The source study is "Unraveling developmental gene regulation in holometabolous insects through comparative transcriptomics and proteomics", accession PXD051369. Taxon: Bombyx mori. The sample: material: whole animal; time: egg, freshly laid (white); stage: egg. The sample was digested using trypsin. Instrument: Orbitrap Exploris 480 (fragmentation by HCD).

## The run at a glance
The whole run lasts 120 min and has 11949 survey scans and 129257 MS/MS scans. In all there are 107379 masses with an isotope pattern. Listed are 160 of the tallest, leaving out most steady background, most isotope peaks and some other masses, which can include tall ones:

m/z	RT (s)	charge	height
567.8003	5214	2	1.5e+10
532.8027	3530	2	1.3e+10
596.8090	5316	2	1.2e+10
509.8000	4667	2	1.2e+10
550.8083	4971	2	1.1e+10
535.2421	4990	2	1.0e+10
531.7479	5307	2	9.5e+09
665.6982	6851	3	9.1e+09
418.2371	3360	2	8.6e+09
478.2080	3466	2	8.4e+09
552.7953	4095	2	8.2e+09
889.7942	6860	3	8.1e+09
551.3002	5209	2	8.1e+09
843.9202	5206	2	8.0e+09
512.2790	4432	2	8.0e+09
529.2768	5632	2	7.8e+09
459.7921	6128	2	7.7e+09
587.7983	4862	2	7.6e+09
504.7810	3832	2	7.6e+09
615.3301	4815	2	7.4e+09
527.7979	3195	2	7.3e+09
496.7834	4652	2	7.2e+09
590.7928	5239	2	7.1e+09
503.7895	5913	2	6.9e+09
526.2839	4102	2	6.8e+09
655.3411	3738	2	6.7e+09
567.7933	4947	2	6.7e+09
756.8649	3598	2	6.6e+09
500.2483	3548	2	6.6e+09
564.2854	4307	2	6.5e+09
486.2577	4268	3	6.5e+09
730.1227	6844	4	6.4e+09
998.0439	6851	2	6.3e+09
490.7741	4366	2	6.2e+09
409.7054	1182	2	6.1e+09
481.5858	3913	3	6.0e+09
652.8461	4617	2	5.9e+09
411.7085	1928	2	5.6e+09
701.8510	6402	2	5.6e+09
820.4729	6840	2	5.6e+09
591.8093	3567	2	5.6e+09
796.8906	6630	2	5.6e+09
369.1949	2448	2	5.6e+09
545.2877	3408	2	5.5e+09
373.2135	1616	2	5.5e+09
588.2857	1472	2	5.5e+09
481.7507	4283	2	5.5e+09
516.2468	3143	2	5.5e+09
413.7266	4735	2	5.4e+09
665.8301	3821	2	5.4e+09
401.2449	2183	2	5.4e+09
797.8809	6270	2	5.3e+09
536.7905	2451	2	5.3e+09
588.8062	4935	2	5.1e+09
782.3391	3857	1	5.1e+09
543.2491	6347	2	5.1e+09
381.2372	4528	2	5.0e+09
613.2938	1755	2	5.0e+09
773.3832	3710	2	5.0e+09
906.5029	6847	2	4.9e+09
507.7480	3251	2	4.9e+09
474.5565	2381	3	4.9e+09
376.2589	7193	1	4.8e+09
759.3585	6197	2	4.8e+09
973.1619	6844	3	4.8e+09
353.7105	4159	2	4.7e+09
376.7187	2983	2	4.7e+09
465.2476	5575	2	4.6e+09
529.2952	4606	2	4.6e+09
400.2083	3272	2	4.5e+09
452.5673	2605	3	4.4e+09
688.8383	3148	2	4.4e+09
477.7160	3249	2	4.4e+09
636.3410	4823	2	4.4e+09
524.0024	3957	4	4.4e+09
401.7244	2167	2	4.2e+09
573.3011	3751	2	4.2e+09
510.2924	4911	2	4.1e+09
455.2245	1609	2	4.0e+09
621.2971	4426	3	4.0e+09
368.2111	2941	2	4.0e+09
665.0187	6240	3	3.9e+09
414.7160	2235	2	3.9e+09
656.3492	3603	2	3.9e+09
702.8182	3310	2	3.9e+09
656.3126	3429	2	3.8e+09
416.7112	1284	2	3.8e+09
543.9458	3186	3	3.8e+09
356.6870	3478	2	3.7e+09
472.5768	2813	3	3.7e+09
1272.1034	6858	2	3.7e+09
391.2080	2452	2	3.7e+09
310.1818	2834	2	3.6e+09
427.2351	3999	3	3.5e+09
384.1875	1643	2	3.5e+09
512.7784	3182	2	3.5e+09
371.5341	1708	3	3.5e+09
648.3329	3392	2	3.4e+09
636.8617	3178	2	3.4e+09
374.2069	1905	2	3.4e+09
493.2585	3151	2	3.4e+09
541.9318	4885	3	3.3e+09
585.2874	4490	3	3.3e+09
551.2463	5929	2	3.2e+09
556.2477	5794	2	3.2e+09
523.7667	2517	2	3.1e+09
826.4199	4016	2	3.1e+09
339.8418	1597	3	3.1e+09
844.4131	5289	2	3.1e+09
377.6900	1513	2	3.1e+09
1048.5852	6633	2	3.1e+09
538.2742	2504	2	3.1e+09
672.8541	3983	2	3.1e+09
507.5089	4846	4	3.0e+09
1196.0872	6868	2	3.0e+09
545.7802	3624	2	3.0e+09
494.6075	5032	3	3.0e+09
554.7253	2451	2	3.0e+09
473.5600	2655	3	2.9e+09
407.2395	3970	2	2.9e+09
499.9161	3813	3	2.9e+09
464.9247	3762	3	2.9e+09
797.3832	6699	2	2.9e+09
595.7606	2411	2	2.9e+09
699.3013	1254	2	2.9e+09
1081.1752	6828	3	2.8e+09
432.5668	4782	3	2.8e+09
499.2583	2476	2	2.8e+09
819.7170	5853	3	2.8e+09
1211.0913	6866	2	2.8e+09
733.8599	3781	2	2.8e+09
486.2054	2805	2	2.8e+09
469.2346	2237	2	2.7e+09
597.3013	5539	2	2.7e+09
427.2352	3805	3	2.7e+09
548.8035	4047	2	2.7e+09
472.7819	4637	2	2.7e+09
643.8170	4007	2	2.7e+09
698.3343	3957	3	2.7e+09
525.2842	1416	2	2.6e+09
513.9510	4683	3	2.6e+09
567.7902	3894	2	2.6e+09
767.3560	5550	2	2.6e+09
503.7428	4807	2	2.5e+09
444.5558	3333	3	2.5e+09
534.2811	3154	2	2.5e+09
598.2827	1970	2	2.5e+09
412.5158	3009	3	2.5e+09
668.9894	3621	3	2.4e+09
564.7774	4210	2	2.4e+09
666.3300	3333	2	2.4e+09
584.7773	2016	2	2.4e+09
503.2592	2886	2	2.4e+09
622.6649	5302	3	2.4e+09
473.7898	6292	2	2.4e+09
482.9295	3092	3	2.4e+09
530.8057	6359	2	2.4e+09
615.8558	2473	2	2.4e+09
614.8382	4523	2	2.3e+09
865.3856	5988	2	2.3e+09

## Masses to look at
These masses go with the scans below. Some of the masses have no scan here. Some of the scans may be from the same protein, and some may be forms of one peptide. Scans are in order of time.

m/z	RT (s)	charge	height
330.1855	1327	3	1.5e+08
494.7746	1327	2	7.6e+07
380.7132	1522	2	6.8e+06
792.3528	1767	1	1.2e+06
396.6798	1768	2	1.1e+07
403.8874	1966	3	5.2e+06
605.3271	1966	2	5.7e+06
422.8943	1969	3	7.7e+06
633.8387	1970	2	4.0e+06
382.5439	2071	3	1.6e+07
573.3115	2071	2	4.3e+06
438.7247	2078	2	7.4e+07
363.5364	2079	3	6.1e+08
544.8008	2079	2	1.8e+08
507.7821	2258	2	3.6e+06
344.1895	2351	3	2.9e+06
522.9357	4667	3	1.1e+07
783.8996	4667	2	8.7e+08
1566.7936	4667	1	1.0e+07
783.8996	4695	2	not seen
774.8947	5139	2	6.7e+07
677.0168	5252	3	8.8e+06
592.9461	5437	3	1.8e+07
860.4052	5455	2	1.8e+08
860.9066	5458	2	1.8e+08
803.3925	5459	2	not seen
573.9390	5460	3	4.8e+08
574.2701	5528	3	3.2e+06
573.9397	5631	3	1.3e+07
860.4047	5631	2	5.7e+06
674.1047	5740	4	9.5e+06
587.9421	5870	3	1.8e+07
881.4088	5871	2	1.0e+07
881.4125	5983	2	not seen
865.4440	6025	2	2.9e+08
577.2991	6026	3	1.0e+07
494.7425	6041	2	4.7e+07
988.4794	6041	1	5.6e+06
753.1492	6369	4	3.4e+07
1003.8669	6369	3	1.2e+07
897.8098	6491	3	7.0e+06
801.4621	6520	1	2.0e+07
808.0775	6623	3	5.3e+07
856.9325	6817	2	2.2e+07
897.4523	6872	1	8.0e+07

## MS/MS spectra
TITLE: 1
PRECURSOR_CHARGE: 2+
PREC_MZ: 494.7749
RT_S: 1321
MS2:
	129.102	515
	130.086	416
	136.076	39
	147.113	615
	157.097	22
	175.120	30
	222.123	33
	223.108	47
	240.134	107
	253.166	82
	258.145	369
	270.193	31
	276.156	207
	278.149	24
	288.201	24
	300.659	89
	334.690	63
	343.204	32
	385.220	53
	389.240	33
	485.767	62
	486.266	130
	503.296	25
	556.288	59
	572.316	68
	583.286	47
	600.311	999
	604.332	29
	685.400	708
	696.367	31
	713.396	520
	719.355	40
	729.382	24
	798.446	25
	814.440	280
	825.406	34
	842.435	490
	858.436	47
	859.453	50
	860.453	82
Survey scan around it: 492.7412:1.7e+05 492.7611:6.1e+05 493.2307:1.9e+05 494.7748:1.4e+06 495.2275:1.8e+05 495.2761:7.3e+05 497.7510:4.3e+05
Assigned peaks:
| m/z | ion |
|---|---|
| 147.113 | y1 +K |
| 276.156 | y2 +E |
| 389.240 | y3 +I |
| 604.332 | y5 +TN |
| 719.355 | y6 +D |
| 270.193 | b2 +IR |
| 385.220 | b3 +D |
| 486.266 | b4 +T |
| 600.311 | b5 +N |
| 300.659 | b5²⁺ |
| 713.396 | b6 +I |
| 842.435 | b7 +E |
| 129.102 | y1-H2O |
| 130.086 | y1-NH3 |
| 258.145 | y2-H2O |
| 858.436 | y7-NH3 |
| 253.166 | b2-NH3 |
| 583.286 | b5-NH3 |
| 696.367 | b6-NH3 |
| 825.406 | b7-NH3 |
| 572.316 | a5 |
| 685.400 | a6 |
| 814.440 | a7 |
| 485.767 | parent-H2O²⁺ |
Peptide matches:
#1 IRDTNIEK | 0.99

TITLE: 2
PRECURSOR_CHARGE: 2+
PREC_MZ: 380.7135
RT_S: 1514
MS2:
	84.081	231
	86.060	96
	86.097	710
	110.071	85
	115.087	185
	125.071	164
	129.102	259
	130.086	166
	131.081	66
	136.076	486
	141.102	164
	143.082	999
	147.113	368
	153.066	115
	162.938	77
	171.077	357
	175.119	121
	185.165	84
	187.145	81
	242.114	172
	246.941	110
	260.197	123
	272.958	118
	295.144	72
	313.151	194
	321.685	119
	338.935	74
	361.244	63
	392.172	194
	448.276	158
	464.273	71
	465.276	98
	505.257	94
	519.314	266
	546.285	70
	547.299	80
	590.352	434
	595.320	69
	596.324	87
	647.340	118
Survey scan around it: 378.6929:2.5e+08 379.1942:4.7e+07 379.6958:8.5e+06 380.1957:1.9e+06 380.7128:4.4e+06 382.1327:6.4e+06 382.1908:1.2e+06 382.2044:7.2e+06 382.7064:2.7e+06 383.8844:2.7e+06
Assigned peaks:
| m/z | ion |
|---|---|
| 147.113 | y1 +K |
| 260.197 | y2 +I |
| 361.244 | y3 +T |
| 448.276 | y4 +S |
| 519.314 | y5 +A |
| 590.352 | y6 +A |
| 171.077 | b2 +(ac)-GA |
| 242.114 | b3 +A |
| 313.151 | b4 +A |
| 129.102 | y1-H2O |
| 130.086 | y1-NH3 |
| 153.066 | b2-H2O |
| 143.082 | a2 |
| 84.081 | Imm-K-NH3 |
| 86.097 | Imm-L/I |
Peptide matches:
#1 (ac)-GAAASTIK | 0.85

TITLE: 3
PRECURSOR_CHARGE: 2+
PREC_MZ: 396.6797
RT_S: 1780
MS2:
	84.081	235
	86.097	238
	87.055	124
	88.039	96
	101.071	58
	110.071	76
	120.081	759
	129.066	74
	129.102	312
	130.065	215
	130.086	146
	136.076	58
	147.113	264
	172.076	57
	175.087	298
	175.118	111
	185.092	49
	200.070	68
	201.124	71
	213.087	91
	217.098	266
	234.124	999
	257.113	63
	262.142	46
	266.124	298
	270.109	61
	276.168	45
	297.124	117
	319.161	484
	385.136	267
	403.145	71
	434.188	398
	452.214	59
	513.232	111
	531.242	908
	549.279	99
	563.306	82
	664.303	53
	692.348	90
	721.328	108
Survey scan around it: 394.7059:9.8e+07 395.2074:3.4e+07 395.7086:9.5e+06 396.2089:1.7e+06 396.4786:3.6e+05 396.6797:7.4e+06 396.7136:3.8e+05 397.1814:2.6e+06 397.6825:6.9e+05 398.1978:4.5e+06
Assigned peaks:
| m/z | ion |
|---|---|
| 147.113 | y1 +K |
| 262.142 | y2 +D |
| 319.161 | y3 +G |
| 434.188 | y4 +D |
| 531.242 | y5 +P |
| 266.124 | y5²⁺ |
| 129.102 | y1-H2O |
| 130.086 | y1-NH3 |
| 513.232 | y5-H2O |
| 87.055 | a1 |
| 234.124 | a2 |
| 185.092 | internal PD-CO |
| 213.087 | internal PD |
| 270.109 | internal PDG |
| 385.136 | internal PDGD |
| 84.081 | Imm-K-NH3 |
| 88.039 | Imm-D |
| 120.081 | Imm-F |
Peptide matches:
#1 NFPDGDK | 0.99

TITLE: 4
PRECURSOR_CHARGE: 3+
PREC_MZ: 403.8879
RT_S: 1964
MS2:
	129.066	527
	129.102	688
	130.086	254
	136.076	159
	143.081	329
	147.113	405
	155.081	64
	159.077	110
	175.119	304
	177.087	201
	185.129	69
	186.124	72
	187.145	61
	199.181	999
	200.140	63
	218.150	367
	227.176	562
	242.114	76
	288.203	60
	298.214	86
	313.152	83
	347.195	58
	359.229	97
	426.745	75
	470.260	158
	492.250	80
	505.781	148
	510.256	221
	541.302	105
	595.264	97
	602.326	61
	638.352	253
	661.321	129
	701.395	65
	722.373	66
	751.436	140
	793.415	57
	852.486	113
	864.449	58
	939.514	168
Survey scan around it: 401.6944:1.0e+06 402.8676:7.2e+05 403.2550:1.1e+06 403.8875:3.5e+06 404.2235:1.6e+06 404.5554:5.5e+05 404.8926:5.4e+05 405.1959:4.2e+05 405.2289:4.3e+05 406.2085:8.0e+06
Assigned peaks:
| m/z | ion |
|---|---|
| 147.113 | y1 +K |
| 218.150 | y2 +A |
| 347.195 | y3 +E |
| 510.256 | y4 +Y |
| 638.352 | y5 +K |
| 751.436 | y6 +I |
| 852.486 | y7 +T |
| 426.745 | y7²⁺ |
| 939.514 | y8 +S |
| 470.260 | y8²⁺ |
| 505.781 | y9²⁺ +A |
| 541.302 | y10²⁺ +A |
| 129.066 | b2 +GA |
| 129.102 | y1-H2O |
| 130.086 | y1-NH3 |
| 200.140 | y2-H2O |
| 492.250 | y4-H2O |
| 143.081 | internal AA |
| 159.077 | internal AS |
| 136.076 | Imm-Y |
Peptide matches:
#1 GAAASTIKYEAK | 0.99

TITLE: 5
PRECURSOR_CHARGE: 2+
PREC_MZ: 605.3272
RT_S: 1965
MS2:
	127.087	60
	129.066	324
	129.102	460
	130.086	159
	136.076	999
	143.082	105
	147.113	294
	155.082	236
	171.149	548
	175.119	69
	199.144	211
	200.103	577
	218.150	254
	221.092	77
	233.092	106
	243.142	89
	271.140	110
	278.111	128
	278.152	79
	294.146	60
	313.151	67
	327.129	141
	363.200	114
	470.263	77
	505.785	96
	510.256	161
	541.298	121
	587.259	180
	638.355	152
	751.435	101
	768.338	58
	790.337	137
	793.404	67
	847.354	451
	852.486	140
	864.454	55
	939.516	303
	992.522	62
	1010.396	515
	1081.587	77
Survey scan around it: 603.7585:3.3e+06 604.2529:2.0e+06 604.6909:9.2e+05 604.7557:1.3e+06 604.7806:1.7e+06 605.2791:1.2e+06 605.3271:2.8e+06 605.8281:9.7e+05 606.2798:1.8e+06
The same neutral mass as scan 4, in a different charge state and at about the same time. The peaks in common include that scan's y4, y5, y6, y7, y8, y8²⁺, y9²⁺ and y10²⁺.
Assigned peaks:
| m/z | ion |
|---|---|
| 147.113 | y1 +K |
| 218.150 | y2 +A |
| 510.256 | y4 +YE |
| 638.355 | y5 +K |
| 751.435 | y6 +I |
| 852.486 | y7 +T |
| 939.516 | y8 +S |
| 470.263 | y8²⁺ |
| 505.785 | y9²⁺ +A |
| 1081.587 | y10 +A |
| 541.298 | y10²⁺ |
| 129.066 | b2 +GA |
| 200.103 | b3 +A |
| 271.140 | b4 +A |
| 129.102 | y1-H2O |
| 130.086 | y1-NH3 |
| 143.082 | internal AA |
| 136.076 | Imm-Y |
Peptide matches:
#1 GAAASTIKYEAK | 0.99

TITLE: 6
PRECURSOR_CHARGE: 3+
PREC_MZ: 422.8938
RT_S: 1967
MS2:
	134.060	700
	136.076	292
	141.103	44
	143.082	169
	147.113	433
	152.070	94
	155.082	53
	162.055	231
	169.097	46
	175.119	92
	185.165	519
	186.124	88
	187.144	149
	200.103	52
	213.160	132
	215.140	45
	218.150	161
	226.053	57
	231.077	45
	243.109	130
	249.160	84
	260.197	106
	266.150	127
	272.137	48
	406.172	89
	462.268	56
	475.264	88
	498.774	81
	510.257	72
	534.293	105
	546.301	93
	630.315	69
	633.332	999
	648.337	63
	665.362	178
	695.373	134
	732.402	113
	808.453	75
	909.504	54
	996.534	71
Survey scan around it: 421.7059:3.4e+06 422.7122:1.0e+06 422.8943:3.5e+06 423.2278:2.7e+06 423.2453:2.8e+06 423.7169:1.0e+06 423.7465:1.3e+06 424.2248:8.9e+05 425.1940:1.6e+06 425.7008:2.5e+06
Against scan 4, this peptide measures about 57.02 Da heavier. The peaks in common include that scan's y1, y2 and y4. Shifted by that mass, divided by the ion's charge: scan 4's y5 to 695.373, y6 to 808.453, y7 to 909.504, y8 to 996.534, y8²⁺ to 498.774.
Assigned peaks:
| m/z | ion |
|---|---|
| 147.113 | y1 +K |
| 218.150 | y2 +A |
| 510.257 | y4 +YE |
| 695.373 | y5 +K(cam) |
| 808.453 | y6 +I |
| 909.504 | y7 +T |
| 996.534 | y8 +S |
| 498.774 | y8²⁺ |
| 534.293 | y9²⁺ +A |
| 200.103 | b3 +GAA |
| 136.076 | Imm-Y |
Peptide matches:
#1 GAAASTIK(cam)YEAK | 0.90

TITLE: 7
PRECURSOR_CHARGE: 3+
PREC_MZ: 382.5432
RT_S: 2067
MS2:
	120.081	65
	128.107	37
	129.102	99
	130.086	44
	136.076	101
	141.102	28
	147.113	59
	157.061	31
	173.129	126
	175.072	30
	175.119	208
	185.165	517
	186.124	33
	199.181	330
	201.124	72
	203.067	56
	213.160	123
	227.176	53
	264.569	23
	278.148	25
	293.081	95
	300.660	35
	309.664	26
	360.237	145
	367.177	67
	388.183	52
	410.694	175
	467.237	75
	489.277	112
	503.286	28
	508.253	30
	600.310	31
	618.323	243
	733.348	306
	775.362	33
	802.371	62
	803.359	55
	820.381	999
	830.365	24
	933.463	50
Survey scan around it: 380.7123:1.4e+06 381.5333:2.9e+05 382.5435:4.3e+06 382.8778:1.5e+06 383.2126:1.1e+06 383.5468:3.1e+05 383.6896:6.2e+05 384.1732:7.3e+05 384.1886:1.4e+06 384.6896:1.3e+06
Assigned peaks:
| m/z | ion |
|---|---|
| 175.119 | y1 +R |
| 360.237 | y2 +K(cam) |
| 489.277 | y3 +E |
| 618.323 | y4 +E |
| 309.664 | y4²⁺ |
| 733.348 | y5 +D |
| 367.177 | y5²⁺ |
| 820.381 | y6 +S |
| 410.694 | y6²⁺ |
| 933.463 | y7 +I |
| 467.237 | y7²⁺ |
| 213.160 | b2 +VL |
| 600.310 | y4-H2O |
| 300.660 | y4-H2O²⁺ |
| 802.371 | y6-H2O |
| 803.359 | y6-NH3 |
| 185.165 | a2 |
| 173.129 | internal IS-CO |
| 175.072 | internal SD-CO |
| 199.181 | internal LI-CO |
| 201.124 | internal IS |
| 203.067 | internal SD |
| 227.176 | internal LI |
Peptide matches:
#1 VLISDEEK(cam)R | 0.75

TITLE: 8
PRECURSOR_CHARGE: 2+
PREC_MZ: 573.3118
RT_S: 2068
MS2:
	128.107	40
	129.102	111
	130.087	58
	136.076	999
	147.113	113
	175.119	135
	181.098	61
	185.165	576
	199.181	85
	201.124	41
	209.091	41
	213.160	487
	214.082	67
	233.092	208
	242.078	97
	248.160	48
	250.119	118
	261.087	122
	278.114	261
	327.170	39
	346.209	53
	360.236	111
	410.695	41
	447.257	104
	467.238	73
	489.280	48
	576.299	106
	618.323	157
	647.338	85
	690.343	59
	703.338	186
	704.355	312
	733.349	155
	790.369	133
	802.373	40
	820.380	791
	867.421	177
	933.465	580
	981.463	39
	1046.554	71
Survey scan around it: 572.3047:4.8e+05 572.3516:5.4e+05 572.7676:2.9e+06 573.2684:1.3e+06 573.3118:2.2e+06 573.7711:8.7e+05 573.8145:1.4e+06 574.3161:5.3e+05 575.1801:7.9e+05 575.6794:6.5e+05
Assigned peaks:
| m/z | ion |
|---|---|
| 175.119 | y1 +R |
| 360.236 | y2 +K(cam) |
| 489.280 | y3 +E |
| 618.323 | y4 +E |
| 733.349 | y5 +D |
| 820.380 | y6 +S |
| 410.695 | y6²⁺ |
| 933.465 | y7 +I |
| 467.238 | y7²⁺ |
| 1046.554 | y8 +L |
| 213.160 | b2 +VL |
| 802.373 | y6-H2O |
| 185.165 | a2 |
| 201.124 | internal IS |
Peptide matches:
#1 VLISDEEK(cam)R | 0.75

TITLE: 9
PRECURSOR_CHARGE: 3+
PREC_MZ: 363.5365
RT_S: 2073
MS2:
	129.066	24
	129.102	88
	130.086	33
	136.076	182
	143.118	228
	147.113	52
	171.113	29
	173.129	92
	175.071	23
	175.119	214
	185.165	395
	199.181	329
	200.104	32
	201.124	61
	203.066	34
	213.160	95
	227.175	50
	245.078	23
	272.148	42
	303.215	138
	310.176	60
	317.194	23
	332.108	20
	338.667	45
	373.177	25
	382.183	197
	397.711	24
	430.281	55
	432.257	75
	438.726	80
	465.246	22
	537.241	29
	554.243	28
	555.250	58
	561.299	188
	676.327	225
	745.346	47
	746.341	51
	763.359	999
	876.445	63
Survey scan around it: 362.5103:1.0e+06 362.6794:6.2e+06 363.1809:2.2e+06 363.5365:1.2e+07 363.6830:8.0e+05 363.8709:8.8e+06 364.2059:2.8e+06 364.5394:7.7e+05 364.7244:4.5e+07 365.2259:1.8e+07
Assigned peaks:
| m/z | ion |
|---|---|
| 175.119 | y1 +R |
| 303.215 | y2 +K |
| 432.257 | y3 +E |
| 561.299 | y4 +E |
| 676.327 | y5 +D |
| 338.667 | y5²⁺ |
| 763.359 | y6 +S |
| 382.183 | y6²⁺ |
| 876.445 | y7 +I |
| 438.726 | y7²⁺ |
| 213.160 | b2 +VL |
| 272.148 | y4-H2O²⁺ |
| 745.346 | y6-H2O |
| 373.177 | y6-H2O²⁺ |
| 185.165 | a2 |
| 173.129 | internal IS-CO |
| 175.071 | internal SD-CO |
| 199.181 | internal LI-CO |
| 201.124 | internal IS |
| 203.066 | internal SD |
| 227.175 | internal LI |
| 245.078 | internal DE |
| 332.108 | internal SDE |
Peptide matches:
#1 VLISDEEKR | 0.99

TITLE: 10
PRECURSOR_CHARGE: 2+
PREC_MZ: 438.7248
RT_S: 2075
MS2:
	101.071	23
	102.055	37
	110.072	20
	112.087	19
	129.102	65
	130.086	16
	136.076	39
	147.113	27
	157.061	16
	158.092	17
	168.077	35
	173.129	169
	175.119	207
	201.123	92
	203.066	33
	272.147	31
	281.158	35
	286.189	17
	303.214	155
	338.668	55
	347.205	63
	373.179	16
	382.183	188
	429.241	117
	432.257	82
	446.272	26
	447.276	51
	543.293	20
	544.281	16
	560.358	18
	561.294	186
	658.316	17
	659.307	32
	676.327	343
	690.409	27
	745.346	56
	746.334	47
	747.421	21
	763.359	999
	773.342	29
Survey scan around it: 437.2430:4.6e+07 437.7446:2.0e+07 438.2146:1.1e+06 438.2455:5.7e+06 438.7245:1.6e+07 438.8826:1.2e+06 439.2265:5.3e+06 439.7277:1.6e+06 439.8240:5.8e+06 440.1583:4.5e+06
Compared with scan 9, this peptide measures about 212.15 Da lighter. The two peak together, so the shorter may have broken off the longer in the ion source. Recurring here: that scan's y1, y2, y3, y4, y5, y5²⁺, y6 and y6²⁺.
Assigned peaks:
| m/z | ion |
|---|---|
| 175.119 | y1 +R |
| 303.214 | y2 +K |
| 432.257 | y3 +E |
| 561.294 | y4 +E |
| 676.327 | y5 +D |
| 338.668 | y5²⁺ |
| 763.359 | y6 +S |
| 382.183 | y6²⁺ |
| 201.123 | b2 +IS |
| 158.092 | y1-NH3 |
| 286.189 | y2-NH3 |
| 543.293 | y4-H2O |
| 272.147 | y4-H2O²⁺ |
| 658.316 | y5-H2O |
| 659.307 | y5-NH3 |
| 745.346 | y6-H2O |
| 746.334 | y6-NH3 |
| 373.179 | y6-H2O²⁺ |
| 173.129 | a2 |
| 203.066 | internal SD |
| 102.055 | Imm-E |
| 112.087 | Imm-R-NH3 |
Peptide matches:
#1 ISDEEKR | 0.99

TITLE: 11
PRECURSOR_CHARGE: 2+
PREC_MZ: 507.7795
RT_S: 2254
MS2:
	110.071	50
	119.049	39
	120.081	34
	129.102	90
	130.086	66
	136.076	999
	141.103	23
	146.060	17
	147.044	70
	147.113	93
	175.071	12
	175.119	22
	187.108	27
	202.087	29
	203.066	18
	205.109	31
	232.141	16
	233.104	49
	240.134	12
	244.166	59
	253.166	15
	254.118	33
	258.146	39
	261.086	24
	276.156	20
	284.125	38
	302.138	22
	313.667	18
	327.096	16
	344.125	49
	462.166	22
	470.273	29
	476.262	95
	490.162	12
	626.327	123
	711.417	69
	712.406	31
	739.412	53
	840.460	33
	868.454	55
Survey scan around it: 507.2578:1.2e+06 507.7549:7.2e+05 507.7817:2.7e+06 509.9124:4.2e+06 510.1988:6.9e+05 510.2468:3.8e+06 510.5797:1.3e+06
Assigned peaks: no assignments
Peptide matches: unknown

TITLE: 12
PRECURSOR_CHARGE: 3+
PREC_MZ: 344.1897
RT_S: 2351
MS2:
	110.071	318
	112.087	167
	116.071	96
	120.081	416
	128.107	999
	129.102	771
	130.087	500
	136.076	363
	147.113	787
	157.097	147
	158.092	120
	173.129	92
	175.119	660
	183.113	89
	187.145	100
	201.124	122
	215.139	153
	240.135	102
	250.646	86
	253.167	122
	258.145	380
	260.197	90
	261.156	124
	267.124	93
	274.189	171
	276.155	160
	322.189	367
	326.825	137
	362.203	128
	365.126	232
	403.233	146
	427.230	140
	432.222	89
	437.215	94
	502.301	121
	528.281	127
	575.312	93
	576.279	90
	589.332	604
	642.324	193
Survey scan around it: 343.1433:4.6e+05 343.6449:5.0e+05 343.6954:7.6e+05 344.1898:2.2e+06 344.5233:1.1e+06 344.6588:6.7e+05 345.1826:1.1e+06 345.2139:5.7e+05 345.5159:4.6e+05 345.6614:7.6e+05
Relative to scan 1, the neutral mass is about 42.01 Da heavier. The peaks in common include that scan's y1 and y2. Shifted by that mass: scan 1's b3 to 427.230, b4 to 528.281, b5 to 642.324.
Assigned peaks:
| m/z | ion |
|---|---|
| 147.113 | y1 +K |
| 276.155 | y2 +E |
| 427.230 | b3 +(ac)-IRD |
| 528.281 | b4 +T |
| 642.324 | b5 +N |
| 129.102 | y1-H2O |
| 130.087 | y1-NH3 |
| 258.145 | y2-H2O |
| 128.107 | a1 |
| 112.087 | Imm-R-NH3 |
Peptide matches:
#1 (ac)-IRDTNIEK | 0.65

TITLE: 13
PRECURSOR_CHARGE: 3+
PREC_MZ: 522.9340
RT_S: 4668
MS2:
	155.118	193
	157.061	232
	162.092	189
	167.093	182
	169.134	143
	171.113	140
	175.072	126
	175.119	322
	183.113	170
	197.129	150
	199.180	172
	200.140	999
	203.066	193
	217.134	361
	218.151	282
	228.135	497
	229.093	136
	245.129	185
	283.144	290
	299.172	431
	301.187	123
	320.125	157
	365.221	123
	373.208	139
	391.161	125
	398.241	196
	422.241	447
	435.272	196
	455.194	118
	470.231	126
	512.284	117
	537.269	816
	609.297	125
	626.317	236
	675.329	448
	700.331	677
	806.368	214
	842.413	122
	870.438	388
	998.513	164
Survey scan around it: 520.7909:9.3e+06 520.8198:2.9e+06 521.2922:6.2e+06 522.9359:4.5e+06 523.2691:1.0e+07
Assigned peaks:
| m/z | ion |
|---|---|
| 218.151 | y2 +AK |
| 365.221 | y3 +F |
| 183.113 | y3²⁺ |
| 422.241 | y4 +G |
| 537.269 | y5 +N(deam) |
| 700.331 | y6 +Y |
| 870.438 | y8 +GL |
| 228.135 | b2 +NI |
| 299.172 | b3 +A |
| 398.241 | b4 +V |
| 512.284 | b5 +N |
| 609.297 | b6-NH3 |
| 200.140 | a2 |
| 171.113 | internal AV |
| 229.093 | internal NN |
| 320.125 | internal N(deam)GF |
| 391.161 | internal N(deam)GFA |
Peptide matches:
#1 NIAVNNAGLYN(deam)GFAK | 0.99

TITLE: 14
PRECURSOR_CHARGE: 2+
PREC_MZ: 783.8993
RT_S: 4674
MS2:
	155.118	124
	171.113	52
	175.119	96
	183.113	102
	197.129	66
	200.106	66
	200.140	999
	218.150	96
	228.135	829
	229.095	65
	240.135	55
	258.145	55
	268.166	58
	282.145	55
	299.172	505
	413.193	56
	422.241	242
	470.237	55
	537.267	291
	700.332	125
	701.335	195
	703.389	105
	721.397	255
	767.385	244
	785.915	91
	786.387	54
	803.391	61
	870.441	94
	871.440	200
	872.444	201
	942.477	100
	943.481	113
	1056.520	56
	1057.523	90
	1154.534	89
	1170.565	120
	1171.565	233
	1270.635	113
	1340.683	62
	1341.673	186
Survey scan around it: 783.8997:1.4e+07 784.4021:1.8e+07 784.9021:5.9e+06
Same neutral mass as scan 13, in a different charge state and at about the same time. Shared peaks include scan 13's b2, b3, y2, y4, y5, y6 and y8.
Assigned peaks:
| m/z | ion |
|---|---|
| 218.150 | y2 +AK |
| 422.241 | y4 +GF |
| 537.267 | y5 +N(deam) |
| 700.332 | y6 +Y |
| 870.441 | y8 +GL |
| 228.135 | b2 +NI |
| 299.172 | b3 +A |
| 282.145 | b3-NH3 |
| 200.140 | a2 |
| 171.113 | internal AV |
| 229.095 | internal NN |
Peptide matches:
#1 NIAVNNAGLYN(deam)GFAK | 0.99

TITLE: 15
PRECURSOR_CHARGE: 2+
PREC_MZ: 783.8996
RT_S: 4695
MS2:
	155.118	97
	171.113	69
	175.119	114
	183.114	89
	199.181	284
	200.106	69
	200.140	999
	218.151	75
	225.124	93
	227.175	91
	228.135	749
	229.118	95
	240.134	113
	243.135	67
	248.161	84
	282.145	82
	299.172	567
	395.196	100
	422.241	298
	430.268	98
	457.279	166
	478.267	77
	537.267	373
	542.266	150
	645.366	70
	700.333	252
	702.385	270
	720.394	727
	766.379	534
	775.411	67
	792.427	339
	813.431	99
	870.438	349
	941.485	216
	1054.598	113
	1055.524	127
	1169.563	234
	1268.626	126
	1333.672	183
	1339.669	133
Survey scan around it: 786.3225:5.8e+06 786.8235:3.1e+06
The same precursor as scan 14 and at about the same time. The peaks in common include that scan's b2, b3, y2, y4, y5, y6 and y8.
Assigned peaks:
| m/z | ion |
|---|---|
| 218.151 | y2 +AK |
| 422.241 | y4 +GF |
| 537.267 | y5 +N(deam) |
| 700.333 | y6 +Y |
| 870.438 | y8 +GL |
| 1055.524 | y10 +NA |
| 1169.563 | y11 +N |
| 1268.626 | y12 +V |
| 1339.669 | y13 +A |
| 228.135 | b2 +NI |
| 299.172 | b3 +A |
| 282.145 | b3-NH3 |
| 200.140 | a2 |
| 171.113 | internal AV |
Peptide matches:
#1 NIAVNNAGLYN(deam)GFAK | 0.99

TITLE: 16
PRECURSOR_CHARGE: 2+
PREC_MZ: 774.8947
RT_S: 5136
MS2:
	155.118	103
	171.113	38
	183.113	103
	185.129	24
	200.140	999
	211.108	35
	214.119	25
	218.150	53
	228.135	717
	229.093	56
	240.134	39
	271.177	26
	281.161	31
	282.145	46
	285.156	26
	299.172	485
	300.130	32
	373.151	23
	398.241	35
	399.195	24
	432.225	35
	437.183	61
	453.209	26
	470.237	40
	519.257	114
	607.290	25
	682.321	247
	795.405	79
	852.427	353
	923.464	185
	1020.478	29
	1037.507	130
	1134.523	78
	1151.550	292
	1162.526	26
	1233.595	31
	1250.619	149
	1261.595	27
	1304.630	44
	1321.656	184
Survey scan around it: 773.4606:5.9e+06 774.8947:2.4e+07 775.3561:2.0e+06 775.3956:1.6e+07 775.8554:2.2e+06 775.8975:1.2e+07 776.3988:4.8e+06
Against scan 13, the neutral mass is about 18.01 Da lighter. Recurring here: that scan's b2, b3, b4 and y2. Moved by the same mass: that scan's y5 to 519.257, y6 to 682.321, y8 to 852.427.
Assigned peaks:
| m/z | ion |
|---|---|
| 218.150 | y2 +AK |
| 519.257 | y5 +N(-nh3)GF |
| 682.321 | y6 +Y |
| 795.405 | y7 +L |
| 852.427 | y8 +G |
| 923.464 | y9 +A |
| 1037.507 | y10 +N |
| 1151.550 | y11 +N |
| 1250.619 | y12 +V |
| 1321.656 | y13 +A |
| 228.135 | b2 +NI |
| 299.172 | b3 +A |
| 398.241 | b4 +V |
| 1020.478 | y10-NH3 |
| 1134.523 | y11-NH3 |
| 1233.595 | y12-NH3 |
| 1304.630 | y13-NH3 |
| 211.108 | b2-NH3 |
| 281.161 | b3-H2O |
| 282.145 | b3-NH3 |
| 200.140 | a2 |
| 271.177 | a3 |
| 171.113 | internal AV |
| 185.129 | internal IA |
| 214.119 | internal VN |
| 229.093 | internal NN |
| 285.156 | internal AVN |
| 300.130 | internal NNA |
| 373.151 | internal N(-nh3)GFA |
Peptide matches:
#1 NIAVNNAGLYN(-nh3)GFAK | 0.70

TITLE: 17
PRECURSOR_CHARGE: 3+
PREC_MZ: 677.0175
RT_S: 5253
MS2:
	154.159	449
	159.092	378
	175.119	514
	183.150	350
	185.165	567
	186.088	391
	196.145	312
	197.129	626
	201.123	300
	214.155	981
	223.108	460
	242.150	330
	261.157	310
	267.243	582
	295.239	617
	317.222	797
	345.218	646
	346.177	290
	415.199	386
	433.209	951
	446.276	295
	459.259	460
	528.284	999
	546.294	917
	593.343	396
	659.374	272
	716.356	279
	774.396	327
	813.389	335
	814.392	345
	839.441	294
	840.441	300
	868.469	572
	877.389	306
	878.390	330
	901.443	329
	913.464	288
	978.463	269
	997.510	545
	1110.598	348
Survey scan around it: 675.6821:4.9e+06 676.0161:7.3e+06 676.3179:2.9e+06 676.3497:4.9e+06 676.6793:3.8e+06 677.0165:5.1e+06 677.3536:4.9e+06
Assigned peaks:
| m/z | ion |
|---|---|
| 261.157 | y2 +NK |
| 446.276 | y3 +K(cam) |
| 593.343 | y4 +F |
| 868.469 | y6 +FQ |
| 997.510 | y7 +E |
| 1110.598 | y8 +L |
| 242.150 | b2 +QI |
| 716.356 | b6-H2O |
| 901.443 | b8-H2O |
| 214.155 | a2 |
Peptide matches:
#1 QIISYEGQLEFQFK(cam)NK | 0.40

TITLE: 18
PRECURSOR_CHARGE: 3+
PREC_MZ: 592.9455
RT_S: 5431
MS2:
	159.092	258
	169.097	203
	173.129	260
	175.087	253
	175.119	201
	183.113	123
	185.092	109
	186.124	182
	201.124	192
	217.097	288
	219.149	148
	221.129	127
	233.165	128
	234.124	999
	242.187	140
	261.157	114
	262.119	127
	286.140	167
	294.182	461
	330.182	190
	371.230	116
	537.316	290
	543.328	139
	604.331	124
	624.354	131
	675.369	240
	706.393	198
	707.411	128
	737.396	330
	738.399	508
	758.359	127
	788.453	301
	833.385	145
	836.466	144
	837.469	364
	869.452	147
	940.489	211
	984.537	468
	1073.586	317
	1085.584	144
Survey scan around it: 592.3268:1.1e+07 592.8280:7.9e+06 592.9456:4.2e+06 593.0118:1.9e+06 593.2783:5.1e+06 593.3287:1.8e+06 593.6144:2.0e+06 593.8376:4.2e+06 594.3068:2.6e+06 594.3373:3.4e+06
Assigned peaks:
| m/z | ion |
|---|---|
| 294.182 | y2 +FK |
| 833.385 | y6 |
| 758.359 | y12²⁺ |
| 262.119 | b2 +NF |
| 234.124 | a2 |
Peptide matches:
#1 NFPDGDK(cam)LYNFDFK | 0.35

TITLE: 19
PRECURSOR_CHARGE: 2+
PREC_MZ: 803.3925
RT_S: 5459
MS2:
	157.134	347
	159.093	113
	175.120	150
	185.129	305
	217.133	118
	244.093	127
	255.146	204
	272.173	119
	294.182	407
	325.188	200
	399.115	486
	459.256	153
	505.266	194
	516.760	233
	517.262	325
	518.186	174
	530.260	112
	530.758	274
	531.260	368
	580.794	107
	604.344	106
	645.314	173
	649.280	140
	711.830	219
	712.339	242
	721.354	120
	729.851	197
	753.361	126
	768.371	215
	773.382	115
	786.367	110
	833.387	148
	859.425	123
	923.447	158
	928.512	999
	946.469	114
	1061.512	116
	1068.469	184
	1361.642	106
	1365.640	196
Assigned peaks:
| m/z | ion |
|---|---|
| 294.182 | y2 +FK |
| 833.387 | y6 |
| 946.469 | y7 +L |
| 1361.642 | y11 |
| 729.851 | y12²⁺ +P |
| 773.382 | b7 |
| 217.133 | a2 |
Peptide matches:
#1 FPDGDKLYNFDFK | 0.70

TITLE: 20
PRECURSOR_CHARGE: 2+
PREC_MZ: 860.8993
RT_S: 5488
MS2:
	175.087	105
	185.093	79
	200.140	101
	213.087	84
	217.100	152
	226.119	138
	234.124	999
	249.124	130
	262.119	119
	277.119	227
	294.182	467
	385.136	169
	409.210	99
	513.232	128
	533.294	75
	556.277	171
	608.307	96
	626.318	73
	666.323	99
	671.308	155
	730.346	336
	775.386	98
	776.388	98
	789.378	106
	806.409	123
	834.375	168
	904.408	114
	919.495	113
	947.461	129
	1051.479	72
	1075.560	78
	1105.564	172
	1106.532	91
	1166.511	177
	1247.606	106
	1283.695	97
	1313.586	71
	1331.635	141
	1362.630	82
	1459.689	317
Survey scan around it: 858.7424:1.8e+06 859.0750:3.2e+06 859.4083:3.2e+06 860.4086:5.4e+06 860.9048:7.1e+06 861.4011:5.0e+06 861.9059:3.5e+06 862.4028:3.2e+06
Compared with scan 3, this peptide measures about 928.44 Da heavier. Moved by the same mass, divided by the ion's charge: that scan's y1 to 1075.560 (y8 here), y3 to 1247.606 (y10 here), y4 to 1362.630 (y11 here), y5 to 1459.689 (y12 here), y5²⁺ to 730.346 (y12²⁺ here).
Assigned peaks:
| m/z | ion |
|---|---|
| 294.182 | y2 +FK |
| 409.210 | y3 +D |
| 556.277 | y4 +F |
| 671.308 | y5 +N(deam) |
| 834.375 | y6 +Y |
| 947.461 | y7 +L |
| 1075.560 | y8 +K |
| 1247.606 | y10 +GD |
| 1362.630 | y11 +D |
| 1459.689 | y12 +P |
| 730.346 | y12²⁺ |
| 262.119 | b2 +NF |
| 234.124 | a2 |
| 185.093 | internal PD-CO |
| 213.087 | internal PD |
| 385.136 | internal PDGD |
| 513.232 | internal PDGDK |
| 626.318 | internal PDGDKL |
Peptide matches:
#1 NFPDGDKLYN(deam)FDFK | 0.98

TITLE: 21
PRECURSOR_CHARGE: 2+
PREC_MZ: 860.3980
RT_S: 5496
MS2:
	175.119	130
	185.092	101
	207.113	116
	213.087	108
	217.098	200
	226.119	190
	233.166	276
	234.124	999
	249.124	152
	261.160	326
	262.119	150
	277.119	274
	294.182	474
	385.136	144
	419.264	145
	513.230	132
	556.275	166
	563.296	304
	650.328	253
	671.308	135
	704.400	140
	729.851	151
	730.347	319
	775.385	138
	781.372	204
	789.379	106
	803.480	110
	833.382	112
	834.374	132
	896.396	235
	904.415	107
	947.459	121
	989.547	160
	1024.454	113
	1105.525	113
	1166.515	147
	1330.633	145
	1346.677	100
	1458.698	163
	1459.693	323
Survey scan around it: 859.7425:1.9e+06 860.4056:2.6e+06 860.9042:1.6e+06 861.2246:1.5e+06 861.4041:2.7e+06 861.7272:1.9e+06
Against scan 20, the neutral mass is about 1.00 Da lighter. Recurring here: scan 20's b2, y2 and y4. Moved by the same mass, divided by the ion's charge: that scan's y6 to 833.382, y12 to 1458.698, y12²⁺ to 729.851.
Assigned peaks:
| m/z | ion |
|---|---|
| 294.182 | y2 +FK |
| 556.275 | y4 +FD |
| 833.382 | y6 +YN |
| 1458.698 | y12 |
| 729.851 | y12²⁺ |
| 262.119 | b2 +NF |
| 234.124 | a2 |
| 385.136 | internal PDGD |
| 513.230 | internal PDGDK |
Peptide matches:
#1 NFPDGDKLYNFDFK | 0.90

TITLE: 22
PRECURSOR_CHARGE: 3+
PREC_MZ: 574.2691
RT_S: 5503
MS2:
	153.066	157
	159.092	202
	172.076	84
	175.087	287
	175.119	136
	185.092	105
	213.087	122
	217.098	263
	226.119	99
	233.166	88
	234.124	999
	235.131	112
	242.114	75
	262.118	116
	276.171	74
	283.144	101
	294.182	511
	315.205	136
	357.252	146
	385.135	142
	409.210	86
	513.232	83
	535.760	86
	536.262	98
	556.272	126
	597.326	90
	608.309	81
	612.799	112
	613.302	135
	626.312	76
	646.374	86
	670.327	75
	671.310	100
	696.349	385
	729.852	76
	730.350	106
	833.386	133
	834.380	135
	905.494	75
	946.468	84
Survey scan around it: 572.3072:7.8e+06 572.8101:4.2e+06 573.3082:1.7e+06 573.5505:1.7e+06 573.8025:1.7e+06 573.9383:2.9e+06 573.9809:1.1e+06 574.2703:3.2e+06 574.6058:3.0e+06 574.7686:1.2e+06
Assigned peaks:
| m/z | ion |
|---|---|
| 294.182 | y2 +FK |
| 409.210 | y3 +D |
| 556.272 | y4 +F |
| 670.327 | y5 +N |
| 833.386 | y6 +Y |
| 946.468 | y7 +L |
| 729.852 | y12²⁺ |
| 262.118 | b2 +NF |
| 276.171 | y2-H2O |
| 234.124 | a2 |
| 385.135 | internal PDGD |
| 513.232 | internal PDGDK |
| 626.312 | internal PDGDKL |
| 730.350 | y12²⁺ M+1 |
Peptide matches:
#1 NFPDGDKLYNFDFK picked at isotope +1 | 0.60
#2 N(deam)FPDGDKLYNFDFK | 0.20
The 1 Da shift has two readings: isotope or deamidation.

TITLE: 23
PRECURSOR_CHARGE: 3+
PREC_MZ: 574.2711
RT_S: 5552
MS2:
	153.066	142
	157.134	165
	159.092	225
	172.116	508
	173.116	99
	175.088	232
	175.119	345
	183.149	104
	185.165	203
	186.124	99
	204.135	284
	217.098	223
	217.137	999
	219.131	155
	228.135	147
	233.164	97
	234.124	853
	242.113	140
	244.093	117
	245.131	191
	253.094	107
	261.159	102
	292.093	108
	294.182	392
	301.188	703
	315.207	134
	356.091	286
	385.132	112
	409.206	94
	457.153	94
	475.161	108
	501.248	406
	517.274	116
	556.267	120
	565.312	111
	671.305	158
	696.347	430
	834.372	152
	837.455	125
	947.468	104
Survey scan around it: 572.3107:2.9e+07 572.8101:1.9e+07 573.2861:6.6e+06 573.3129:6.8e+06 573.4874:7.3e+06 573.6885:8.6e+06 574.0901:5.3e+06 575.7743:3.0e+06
Same neutral mass as scan 20, in a different charge state. The peaks in common include that scan's y2, y3, y4, y5, y6 and y7.
Assigned peaks:
| m/z | ion |
|---|---|
| 294.182 | y2 +FK |
| 409.206 | y3 +D |
| 556.267 | y4 +F |
| 671.305 | y5 +N(deam) |
| 834.372 | y6 +Y |
| 947.468 | y7 +L |
| 234.124 | a2 |
Peptide matches:
#1 NFPDGDKLYN(deam)FDFK | 0.70

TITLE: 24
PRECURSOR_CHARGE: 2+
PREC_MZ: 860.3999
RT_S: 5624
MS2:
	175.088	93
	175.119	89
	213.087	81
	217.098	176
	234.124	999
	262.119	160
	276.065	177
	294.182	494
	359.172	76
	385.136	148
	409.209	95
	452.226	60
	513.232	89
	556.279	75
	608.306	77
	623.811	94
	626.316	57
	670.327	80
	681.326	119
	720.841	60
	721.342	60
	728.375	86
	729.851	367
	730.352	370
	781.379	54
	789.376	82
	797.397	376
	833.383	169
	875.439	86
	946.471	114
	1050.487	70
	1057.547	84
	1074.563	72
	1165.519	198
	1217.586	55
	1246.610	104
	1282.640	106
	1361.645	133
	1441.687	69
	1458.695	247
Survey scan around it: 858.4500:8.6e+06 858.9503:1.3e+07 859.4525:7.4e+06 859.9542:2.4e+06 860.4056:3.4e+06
Same precursor as scan 21, but 2 min later. Shared peaks include that scan's b2, y2, y4, y6, y12 and y12²⁺.
Assigned peaks:
| m/z | ion |
|---|---|
| 294.182 | y2 +FK |
| 409.209 | y3 +D |
| 556.279 | y4 +F |
| 670.327 | y5 +N |
| 833.383 | y6 +Y |
| 946.471 | y7 +L |
| 1074.563 | y8 +K |
| 1246.610 | y10 +GD |
| 623.811 | y10²⁺ |
| 1361.645 | y11 +D |
| 681.326 | y11²⁺ |
| 1458.695 | y12 +P |
| 729.851 | y12²⁺ |
| 262.119 | b2 +NF |
| 359.172 | b3 +P |
| 1050.487 | b9 |
| 1057.547 | y8-NH3 |
| 1441.687 | y12-NH3 |
| 720.841 | y12-H2O²⁺ |
| 721.342 | y12-NH3²⁺ |
| 234.124 | a2 |
| 213.087 | internal PD |
| 385.136 | internal PDGD |
| 513.232 | internal PDGDK |
| 626.316 | internal PDGDKL |
| 730.352 | y12²⁺ M+1 |
Peptide matches:
#1 NFPDGDKLYNFDFK | 0.90

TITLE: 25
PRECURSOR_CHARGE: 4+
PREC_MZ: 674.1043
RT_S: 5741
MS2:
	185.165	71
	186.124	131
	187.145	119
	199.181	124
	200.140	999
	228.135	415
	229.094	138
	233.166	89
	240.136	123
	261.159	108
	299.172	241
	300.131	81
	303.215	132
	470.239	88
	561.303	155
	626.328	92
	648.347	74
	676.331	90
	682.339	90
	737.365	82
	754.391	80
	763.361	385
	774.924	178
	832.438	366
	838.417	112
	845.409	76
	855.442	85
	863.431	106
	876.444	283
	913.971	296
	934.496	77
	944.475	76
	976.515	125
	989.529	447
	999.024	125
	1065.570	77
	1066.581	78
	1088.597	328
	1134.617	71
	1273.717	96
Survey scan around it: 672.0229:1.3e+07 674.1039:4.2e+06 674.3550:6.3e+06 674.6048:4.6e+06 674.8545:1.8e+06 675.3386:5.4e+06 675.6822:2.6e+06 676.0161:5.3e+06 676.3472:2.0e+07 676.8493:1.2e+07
Relative to scan 9, the neutral mass is about 1604.80 Da heavier. The peaks in common include that scan's y2, y4, y5, y6 and y7.
Assigned peaks:
| m/z | ion |
|---|---|
| 303.215 | y2 +KR |
| 561.303 | y4 +EE |
| 676.331 | y5 +D |
| 763.361 | y6 +S |
| 876.444 | y7 +I |
| 989.529 | y8 +L |
| 1088.597 | y9 +V |
| 832.438 | y14²⁺ |
| 913.971 | y15²⁺ +Y |
| 999.024 | y17²⁺ +GL |
| 228.135 | b2 +NI |
| 299.172 | b3 +A |
| 626.328 | b6 +VNN |
| 754.391 | b8 +AG |
| 737.365 | b8-NH3 |
| 200.140 | a2 |
| 229.094 | internal NN |
| 300.131 | internal NNA |
Peptide matches:
#1 NIAVNNAGLYNGFAK(cm)VLISDEEKR | 0.70

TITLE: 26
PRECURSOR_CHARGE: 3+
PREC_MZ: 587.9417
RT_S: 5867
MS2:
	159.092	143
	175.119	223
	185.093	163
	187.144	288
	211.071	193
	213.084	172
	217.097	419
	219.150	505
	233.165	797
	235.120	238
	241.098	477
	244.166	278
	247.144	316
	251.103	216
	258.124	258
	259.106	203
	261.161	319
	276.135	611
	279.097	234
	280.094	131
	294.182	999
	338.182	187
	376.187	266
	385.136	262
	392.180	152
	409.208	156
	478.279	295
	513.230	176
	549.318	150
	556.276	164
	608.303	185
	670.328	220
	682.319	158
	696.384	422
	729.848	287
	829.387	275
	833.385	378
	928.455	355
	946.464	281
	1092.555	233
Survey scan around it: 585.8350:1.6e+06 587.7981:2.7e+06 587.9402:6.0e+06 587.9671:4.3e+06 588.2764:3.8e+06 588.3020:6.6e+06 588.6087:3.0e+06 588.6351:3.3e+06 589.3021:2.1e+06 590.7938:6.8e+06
Compared with scan 24, this peptide measures about 42.02 Da heavier. The peaks in common include that scan's y2, y3, y4, y6, y7 and y12²⁺.
Assigned peaks:
| m/z | ion |
|---|---|
| 294.182 | y2 +FK |
| 409.208 | y3 +D |
| 556.276 | y4 +F |
| 833.385 | y6 +YN |
| 946.464 | y7 +L |
| 729.848 | y12²⁺ |
| 392.180 | y3-NH3 |
| 928.455 | y7-H2O |
| 276.135 | a2 |
| 385.136 | internal PDGD |
| 513.230 | internal PDGDK |
Peptide matches:
#1 (ac)-NFPDGDKLYNFDFK | 0.85

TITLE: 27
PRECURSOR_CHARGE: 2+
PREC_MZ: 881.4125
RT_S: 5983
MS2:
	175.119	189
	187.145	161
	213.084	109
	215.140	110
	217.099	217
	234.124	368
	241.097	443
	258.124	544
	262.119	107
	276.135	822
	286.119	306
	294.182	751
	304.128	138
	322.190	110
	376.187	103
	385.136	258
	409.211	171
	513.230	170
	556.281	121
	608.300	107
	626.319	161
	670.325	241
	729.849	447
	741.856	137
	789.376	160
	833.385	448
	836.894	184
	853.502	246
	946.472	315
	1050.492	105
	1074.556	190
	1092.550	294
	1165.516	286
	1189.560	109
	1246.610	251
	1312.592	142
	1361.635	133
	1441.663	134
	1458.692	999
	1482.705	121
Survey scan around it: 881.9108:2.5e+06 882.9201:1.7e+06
Same neutral mass as scan 26, at another charge, but 2 min later. Shared peaks include scan 26's y2, y3, y4, y6, y7 and y12²⁺.
Assigned peaks:
| m/z | ion |
|---|---|
| 294.182 | y2 +FK |
| 409.211 | y3 +D |
| 556.281 | y4 +F |
| 670.325 | y5 +N |
| 833.385 | y6 +Y |
| 946.472 | y7 +L |
| 1074.556 | y8 +K |
| 1246.610 | y10 +GD |
| 1361.635 | y11 +D |
| 1458.692 | y12 +P |
| 729.849 | y12²⁺ |
| 304.128 | b2 +(ac)-NF |
| 1441.663 | y12-NH3 |
| 286.119 | b2-H2O |
| 276.135 | a2 |
| 234.124 | internal NF-CO |
| 262.119 | internal NF |
| 385.136 | internal PDGD |
| 513.230 | internal PDGDK |
| 626.319 | internal PDGDKL |
Peptide matches:
#1 (ac)-NFPDGDKLYNFDFK | 0.70

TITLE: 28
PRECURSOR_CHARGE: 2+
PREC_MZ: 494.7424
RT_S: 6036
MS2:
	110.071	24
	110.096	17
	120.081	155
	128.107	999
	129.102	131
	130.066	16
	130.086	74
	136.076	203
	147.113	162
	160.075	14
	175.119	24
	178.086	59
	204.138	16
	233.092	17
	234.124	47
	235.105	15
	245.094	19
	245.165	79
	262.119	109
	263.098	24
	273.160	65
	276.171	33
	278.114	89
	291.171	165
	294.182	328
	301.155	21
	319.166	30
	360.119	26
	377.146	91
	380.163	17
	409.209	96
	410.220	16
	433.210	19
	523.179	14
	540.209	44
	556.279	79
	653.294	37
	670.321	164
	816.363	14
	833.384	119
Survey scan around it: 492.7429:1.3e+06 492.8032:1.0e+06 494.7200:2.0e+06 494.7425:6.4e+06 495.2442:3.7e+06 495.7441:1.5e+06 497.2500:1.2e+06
Against scan 26, this peptide measures about 773.33 Da lighter. Shared peaks include scan 26's y2, y3, y4 and y6.
Assigned peaks:
| m/z | ion |
|---|---|
| 147.113 | y1 +K |
| 294.182 | y2 +F |
| 409.209 | y3 +D |
| 556.279 | y4 +F |
| 670.321 | y5 +N |
| 833.384 | y6 +Y |
| 319.166 | b2 +(ac)-LY |
| 433.210 | b3 +N |
| 129.102 | y1-H2O |
| 130.086 | y1-NH3 |
| 276.171 | y2-H2O |
| 653.294 | y5-NH3 |
| 816.363 | y6-NH3 |
| 301.155 | b2-H2O |
| 128.107 | a1 |
| 291.171 | a2 |
| 234.124 | internal NF-CO |
| 262.119 | internal NF |
| 278.114 | internal YN |
| 377.146 | internal NFD |
| 540.209 | internal YNFD |
| 120.081 | Imm-F |
| 136.076 | Imm-Y |
Peptide matches:
#1 (ac)-LYNFDFK | 0.85

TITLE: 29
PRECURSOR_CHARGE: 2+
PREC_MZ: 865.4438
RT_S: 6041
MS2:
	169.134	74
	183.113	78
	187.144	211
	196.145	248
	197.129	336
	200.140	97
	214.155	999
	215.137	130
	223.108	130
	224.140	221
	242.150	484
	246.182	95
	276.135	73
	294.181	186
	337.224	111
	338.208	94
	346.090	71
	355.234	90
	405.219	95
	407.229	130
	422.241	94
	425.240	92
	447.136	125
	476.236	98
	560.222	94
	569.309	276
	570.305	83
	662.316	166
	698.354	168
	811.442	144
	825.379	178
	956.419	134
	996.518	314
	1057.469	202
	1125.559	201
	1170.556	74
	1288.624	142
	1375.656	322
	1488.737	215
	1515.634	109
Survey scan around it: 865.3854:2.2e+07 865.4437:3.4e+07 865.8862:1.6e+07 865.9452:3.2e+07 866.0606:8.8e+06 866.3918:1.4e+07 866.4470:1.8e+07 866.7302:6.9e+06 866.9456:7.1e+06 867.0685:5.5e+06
Assigned peaks:
| m/z | ion |
|---|---|
| 294.181 | y2 +FK |
| 422.241 | y3 +Q |
| 569.309 | y4 +F |
| 698.354 | y5 +E |
| 811.442 | y6 +L |
| 996.518 | y8 +GQ |
| 1125.559 | y9 +E |
| 1288.624 | y10 +Y |
| 1375.656 | y11 +S |
| 1488.737 | y12 +I |
| 242.150 | b2 +QI |
| 355.234 | b3 +I |
| 224.140 | b2-H2O |
| 337.224 | b3-H2O |
| 338.208 | b3-NH3 |
| 425.240 | b4-NH3 |
| 214.155 | a2 |
| 276.135 | internal FQ |
Peptide matches:
#1 QIISYEGQLEFQFK | 0.99
Probably co-isolated: ITDDDLTMYWDDVK (2+, m/z 865.39): b2 215.137, y2 246.182, y4 476.236, b5 560.222, y5 662.316, y6 825.379, y7 956.419, y8 1057.469, y9 1170.556, y12 1515.634

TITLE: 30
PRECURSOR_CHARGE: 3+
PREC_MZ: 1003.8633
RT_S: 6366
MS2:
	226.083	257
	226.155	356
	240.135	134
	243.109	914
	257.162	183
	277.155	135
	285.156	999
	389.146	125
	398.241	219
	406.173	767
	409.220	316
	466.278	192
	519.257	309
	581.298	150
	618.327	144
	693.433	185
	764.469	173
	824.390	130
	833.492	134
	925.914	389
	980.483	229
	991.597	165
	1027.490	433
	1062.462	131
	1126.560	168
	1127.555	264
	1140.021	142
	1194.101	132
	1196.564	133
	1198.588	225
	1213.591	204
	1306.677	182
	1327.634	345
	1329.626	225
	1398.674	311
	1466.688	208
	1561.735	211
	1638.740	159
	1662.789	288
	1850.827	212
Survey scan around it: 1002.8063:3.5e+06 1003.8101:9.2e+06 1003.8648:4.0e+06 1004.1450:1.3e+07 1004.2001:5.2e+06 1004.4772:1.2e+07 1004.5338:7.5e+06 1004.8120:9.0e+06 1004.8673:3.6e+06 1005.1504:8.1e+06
Assigned peaks:
| m/z | ion |
|---|---|
| 466.278 | y3 +KYR |
| 1027.490 | y8 |
| 1126.560 | y9 +V |
| 1213.591 | y10 +S |
| 1327.634 | y11 +N |
| 1398.674 | y12 +A |
| 1561.735 | y13 +Y |
| 1662.789 | y14 +T |
| 1194.101 | y22²⁺ |
| 1306.677 | y24²⁺ +PK |
| 285.156 | b3 +GNL |
| 398.241 | b4 +I |
| 991.597 | b10 |
| 1196.564 | y10-NH3 |
| 257.162 | a3 |
| 226.155 | internal PK |
Peptide matches:
#1 GNLIPKPASLVASVTYANSVSMLDDKYR | 0.90

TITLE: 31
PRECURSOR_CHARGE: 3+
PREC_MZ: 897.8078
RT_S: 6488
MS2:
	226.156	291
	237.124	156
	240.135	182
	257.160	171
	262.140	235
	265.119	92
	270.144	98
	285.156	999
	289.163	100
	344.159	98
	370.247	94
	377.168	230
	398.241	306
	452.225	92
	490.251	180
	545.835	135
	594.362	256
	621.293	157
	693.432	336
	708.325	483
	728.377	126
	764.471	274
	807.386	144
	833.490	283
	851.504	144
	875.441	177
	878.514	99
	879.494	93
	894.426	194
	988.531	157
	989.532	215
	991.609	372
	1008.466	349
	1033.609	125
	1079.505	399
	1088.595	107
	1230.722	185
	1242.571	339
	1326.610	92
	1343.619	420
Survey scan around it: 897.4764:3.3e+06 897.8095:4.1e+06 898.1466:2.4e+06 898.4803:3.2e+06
Assigned peaks:
| m/z | ion |
|---|---|
| 262.140 | y2 +DK |
| 377.168 | y3 +D |
| 490.251 | y4 +L |
| 621.293 | y5 +M |
| 708.325 | y6 +S |
| 807.386 | y7 +V |
| 894.426 | y8 +S |
| 1008.466 | y9 +N |
| 1079.505 | y10 +A |
| 1242.571 | y11 +Y |
| 1343.619 | y12 +T |
| 285.156 | b3 +GNL |
| 398.241 | b4 +I |
| 878.514 | b9 |
| 545.835 | b11²⁺ +LV |
| 1230.722 | b13-H2O |
| 257.160 | a3 |
| 370.247 | a4 |
| 226.156 | internal PK |
| 237.124 | internal TY-CO |
| 265.119 | internal TY |
| 594.362 | internal PKPASL |
Peptide matches:
#1 GNLIPKPASLVASVTYANSVSMLDDK picked at isotope +1 | 0.99

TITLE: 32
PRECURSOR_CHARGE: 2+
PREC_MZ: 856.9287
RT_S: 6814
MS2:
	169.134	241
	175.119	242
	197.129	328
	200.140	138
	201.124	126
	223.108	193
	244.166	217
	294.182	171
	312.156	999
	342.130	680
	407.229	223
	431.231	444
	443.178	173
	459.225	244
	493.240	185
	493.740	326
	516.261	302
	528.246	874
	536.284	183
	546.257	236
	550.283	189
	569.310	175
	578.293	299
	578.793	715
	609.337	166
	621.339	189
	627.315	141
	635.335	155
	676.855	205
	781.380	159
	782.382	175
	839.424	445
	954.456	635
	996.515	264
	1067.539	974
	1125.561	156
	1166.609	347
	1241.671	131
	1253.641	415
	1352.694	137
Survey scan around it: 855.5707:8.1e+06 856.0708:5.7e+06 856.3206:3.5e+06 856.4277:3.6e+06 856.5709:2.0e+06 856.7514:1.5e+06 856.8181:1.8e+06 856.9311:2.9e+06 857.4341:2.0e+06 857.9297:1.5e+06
Relative to scan 29, the neutral mass is about 17.03 Da lighter. The peaks in common include scan 29's y2, y4, y8 and y9.
Assigned peaks:
| m/z | ion |
|---|---|
| 294.182 | y2 +FK |
| 569.310 | y4 +FQ |
| 996.515 | y8 |
| 1125.561 | y9 +E |
| 407.229 | b4-H2O |
| 197.129 | a2 |
Peptide matches:
#1 (pyro)-QIISYEGQLEFQFK | 0.90

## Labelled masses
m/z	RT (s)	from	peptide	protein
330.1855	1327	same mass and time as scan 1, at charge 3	IRDTNIEK	I
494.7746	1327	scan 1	IRDTNIEK	I
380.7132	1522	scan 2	(ac)-GAAASTIK	I
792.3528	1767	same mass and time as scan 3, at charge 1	NFPDGDK	I
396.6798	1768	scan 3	NFPDGDK	I
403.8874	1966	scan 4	GAAASTIKYEAK	I
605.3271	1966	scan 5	GAAASTIKYEAK	I
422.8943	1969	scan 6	GAAASTIK(cam)YEAK	I
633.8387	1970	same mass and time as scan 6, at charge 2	GAAASTIK(cam)YEAK	I
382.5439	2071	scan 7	VLISDEEK(cam)R (uncertain)	I, if the peptide is right
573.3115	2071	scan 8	VLISDEEK(cam)R (uncertain)	I, if the peptide is right
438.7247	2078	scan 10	ISDEEKR	I
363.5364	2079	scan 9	VLISDEEKR	I
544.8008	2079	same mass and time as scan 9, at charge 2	VLISDEEKR	I
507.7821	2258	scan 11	unassigned	-
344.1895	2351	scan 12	(ac)-IRDTNIEK (uncertain)	I, if the peptide is right
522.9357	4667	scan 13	NIAVNNAGLYN(deam)GFAK	I
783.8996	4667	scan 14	NIAVNNAGLYN(deam)GFAK	I
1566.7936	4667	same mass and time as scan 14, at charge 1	NIAVNNAGLYN(deam)GFAK	I
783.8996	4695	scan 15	NIAVNNAGLYN(deam)GFAK	I
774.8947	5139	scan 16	NIAVNNAGLYN(-nh3)GFAK (uncertain)	I, if the peptide is right
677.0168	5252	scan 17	QIISYEGQLEFQFK(cam)NK (only a guess)	I, if the peptide is right
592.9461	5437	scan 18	NFPDGDK(cam)LYNFDFK (only a guess)	I, if the peptide is right
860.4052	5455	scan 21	NFPDGDKLYNFDFK	I
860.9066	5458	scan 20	NFPDGDKLYN(deam)FDFK	I
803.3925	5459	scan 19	FPDGDKLYNFDFK (uncertain)	I, if the peptide is right
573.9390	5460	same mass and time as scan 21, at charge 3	NFPDGDKLYNFDFK	I
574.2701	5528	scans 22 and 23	NFPDGDKLYN(deam)FDFK (uncertain)	I, if the peptide is right
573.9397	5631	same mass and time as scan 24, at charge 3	NFPDGDKLYNFDFK	I
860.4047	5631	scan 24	NFPDGDKLYNFDFK	I
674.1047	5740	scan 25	NIAVNNAGLYNGFAK(cm)VLISDEEKR (uncertain)	I, if the peptide is right
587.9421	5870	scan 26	(ac)-NFPDGDKLYNFDFK	I
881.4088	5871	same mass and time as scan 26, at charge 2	(ac)-NFPDGDKLYNFDFK	I
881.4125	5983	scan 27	(ac)-NFPDGDKLYNFDFK (uncertain)	I, if the peptide is right
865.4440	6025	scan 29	QIISYEGQLEFQFK	I
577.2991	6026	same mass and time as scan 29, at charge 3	QIISYEGQLEFQFK	I
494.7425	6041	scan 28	(ac)-LYNFDFK	I
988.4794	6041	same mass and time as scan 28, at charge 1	(ac)-LYNFDFK	I
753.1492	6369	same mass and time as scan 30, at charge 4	GNLIPKPASLVASVTYANSVSMLDDKYR	I
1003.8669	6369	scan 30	GNLIPKPASLVASVTYANSVSMLDDKYR	I
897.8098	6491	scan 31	GNLIPKPASLVASVTYANSVSMLDDK picked at isotope +1	I
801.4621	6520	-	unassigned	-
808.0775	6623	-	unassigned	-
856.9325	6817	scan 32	(pyro)-QIISYEGQLEFQFK	I
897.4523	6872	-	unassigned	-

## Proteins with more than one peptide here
- Scans 1, 2, 3, 4, 5, 6, 9, 10, 13, 14, 15, 20, 21, 24, 26, 28, 29, 30, 31 and 32: 12 peptides of Apolipophorin protein (I, G1UIS8). These scans cover residues 1554-1611, 1627-1640 and 1645-1672 of its 3317 residues. Scans 7, 8, 12, 16, 17, 18, 19, 22, 23, 25 and 27 may belong here too.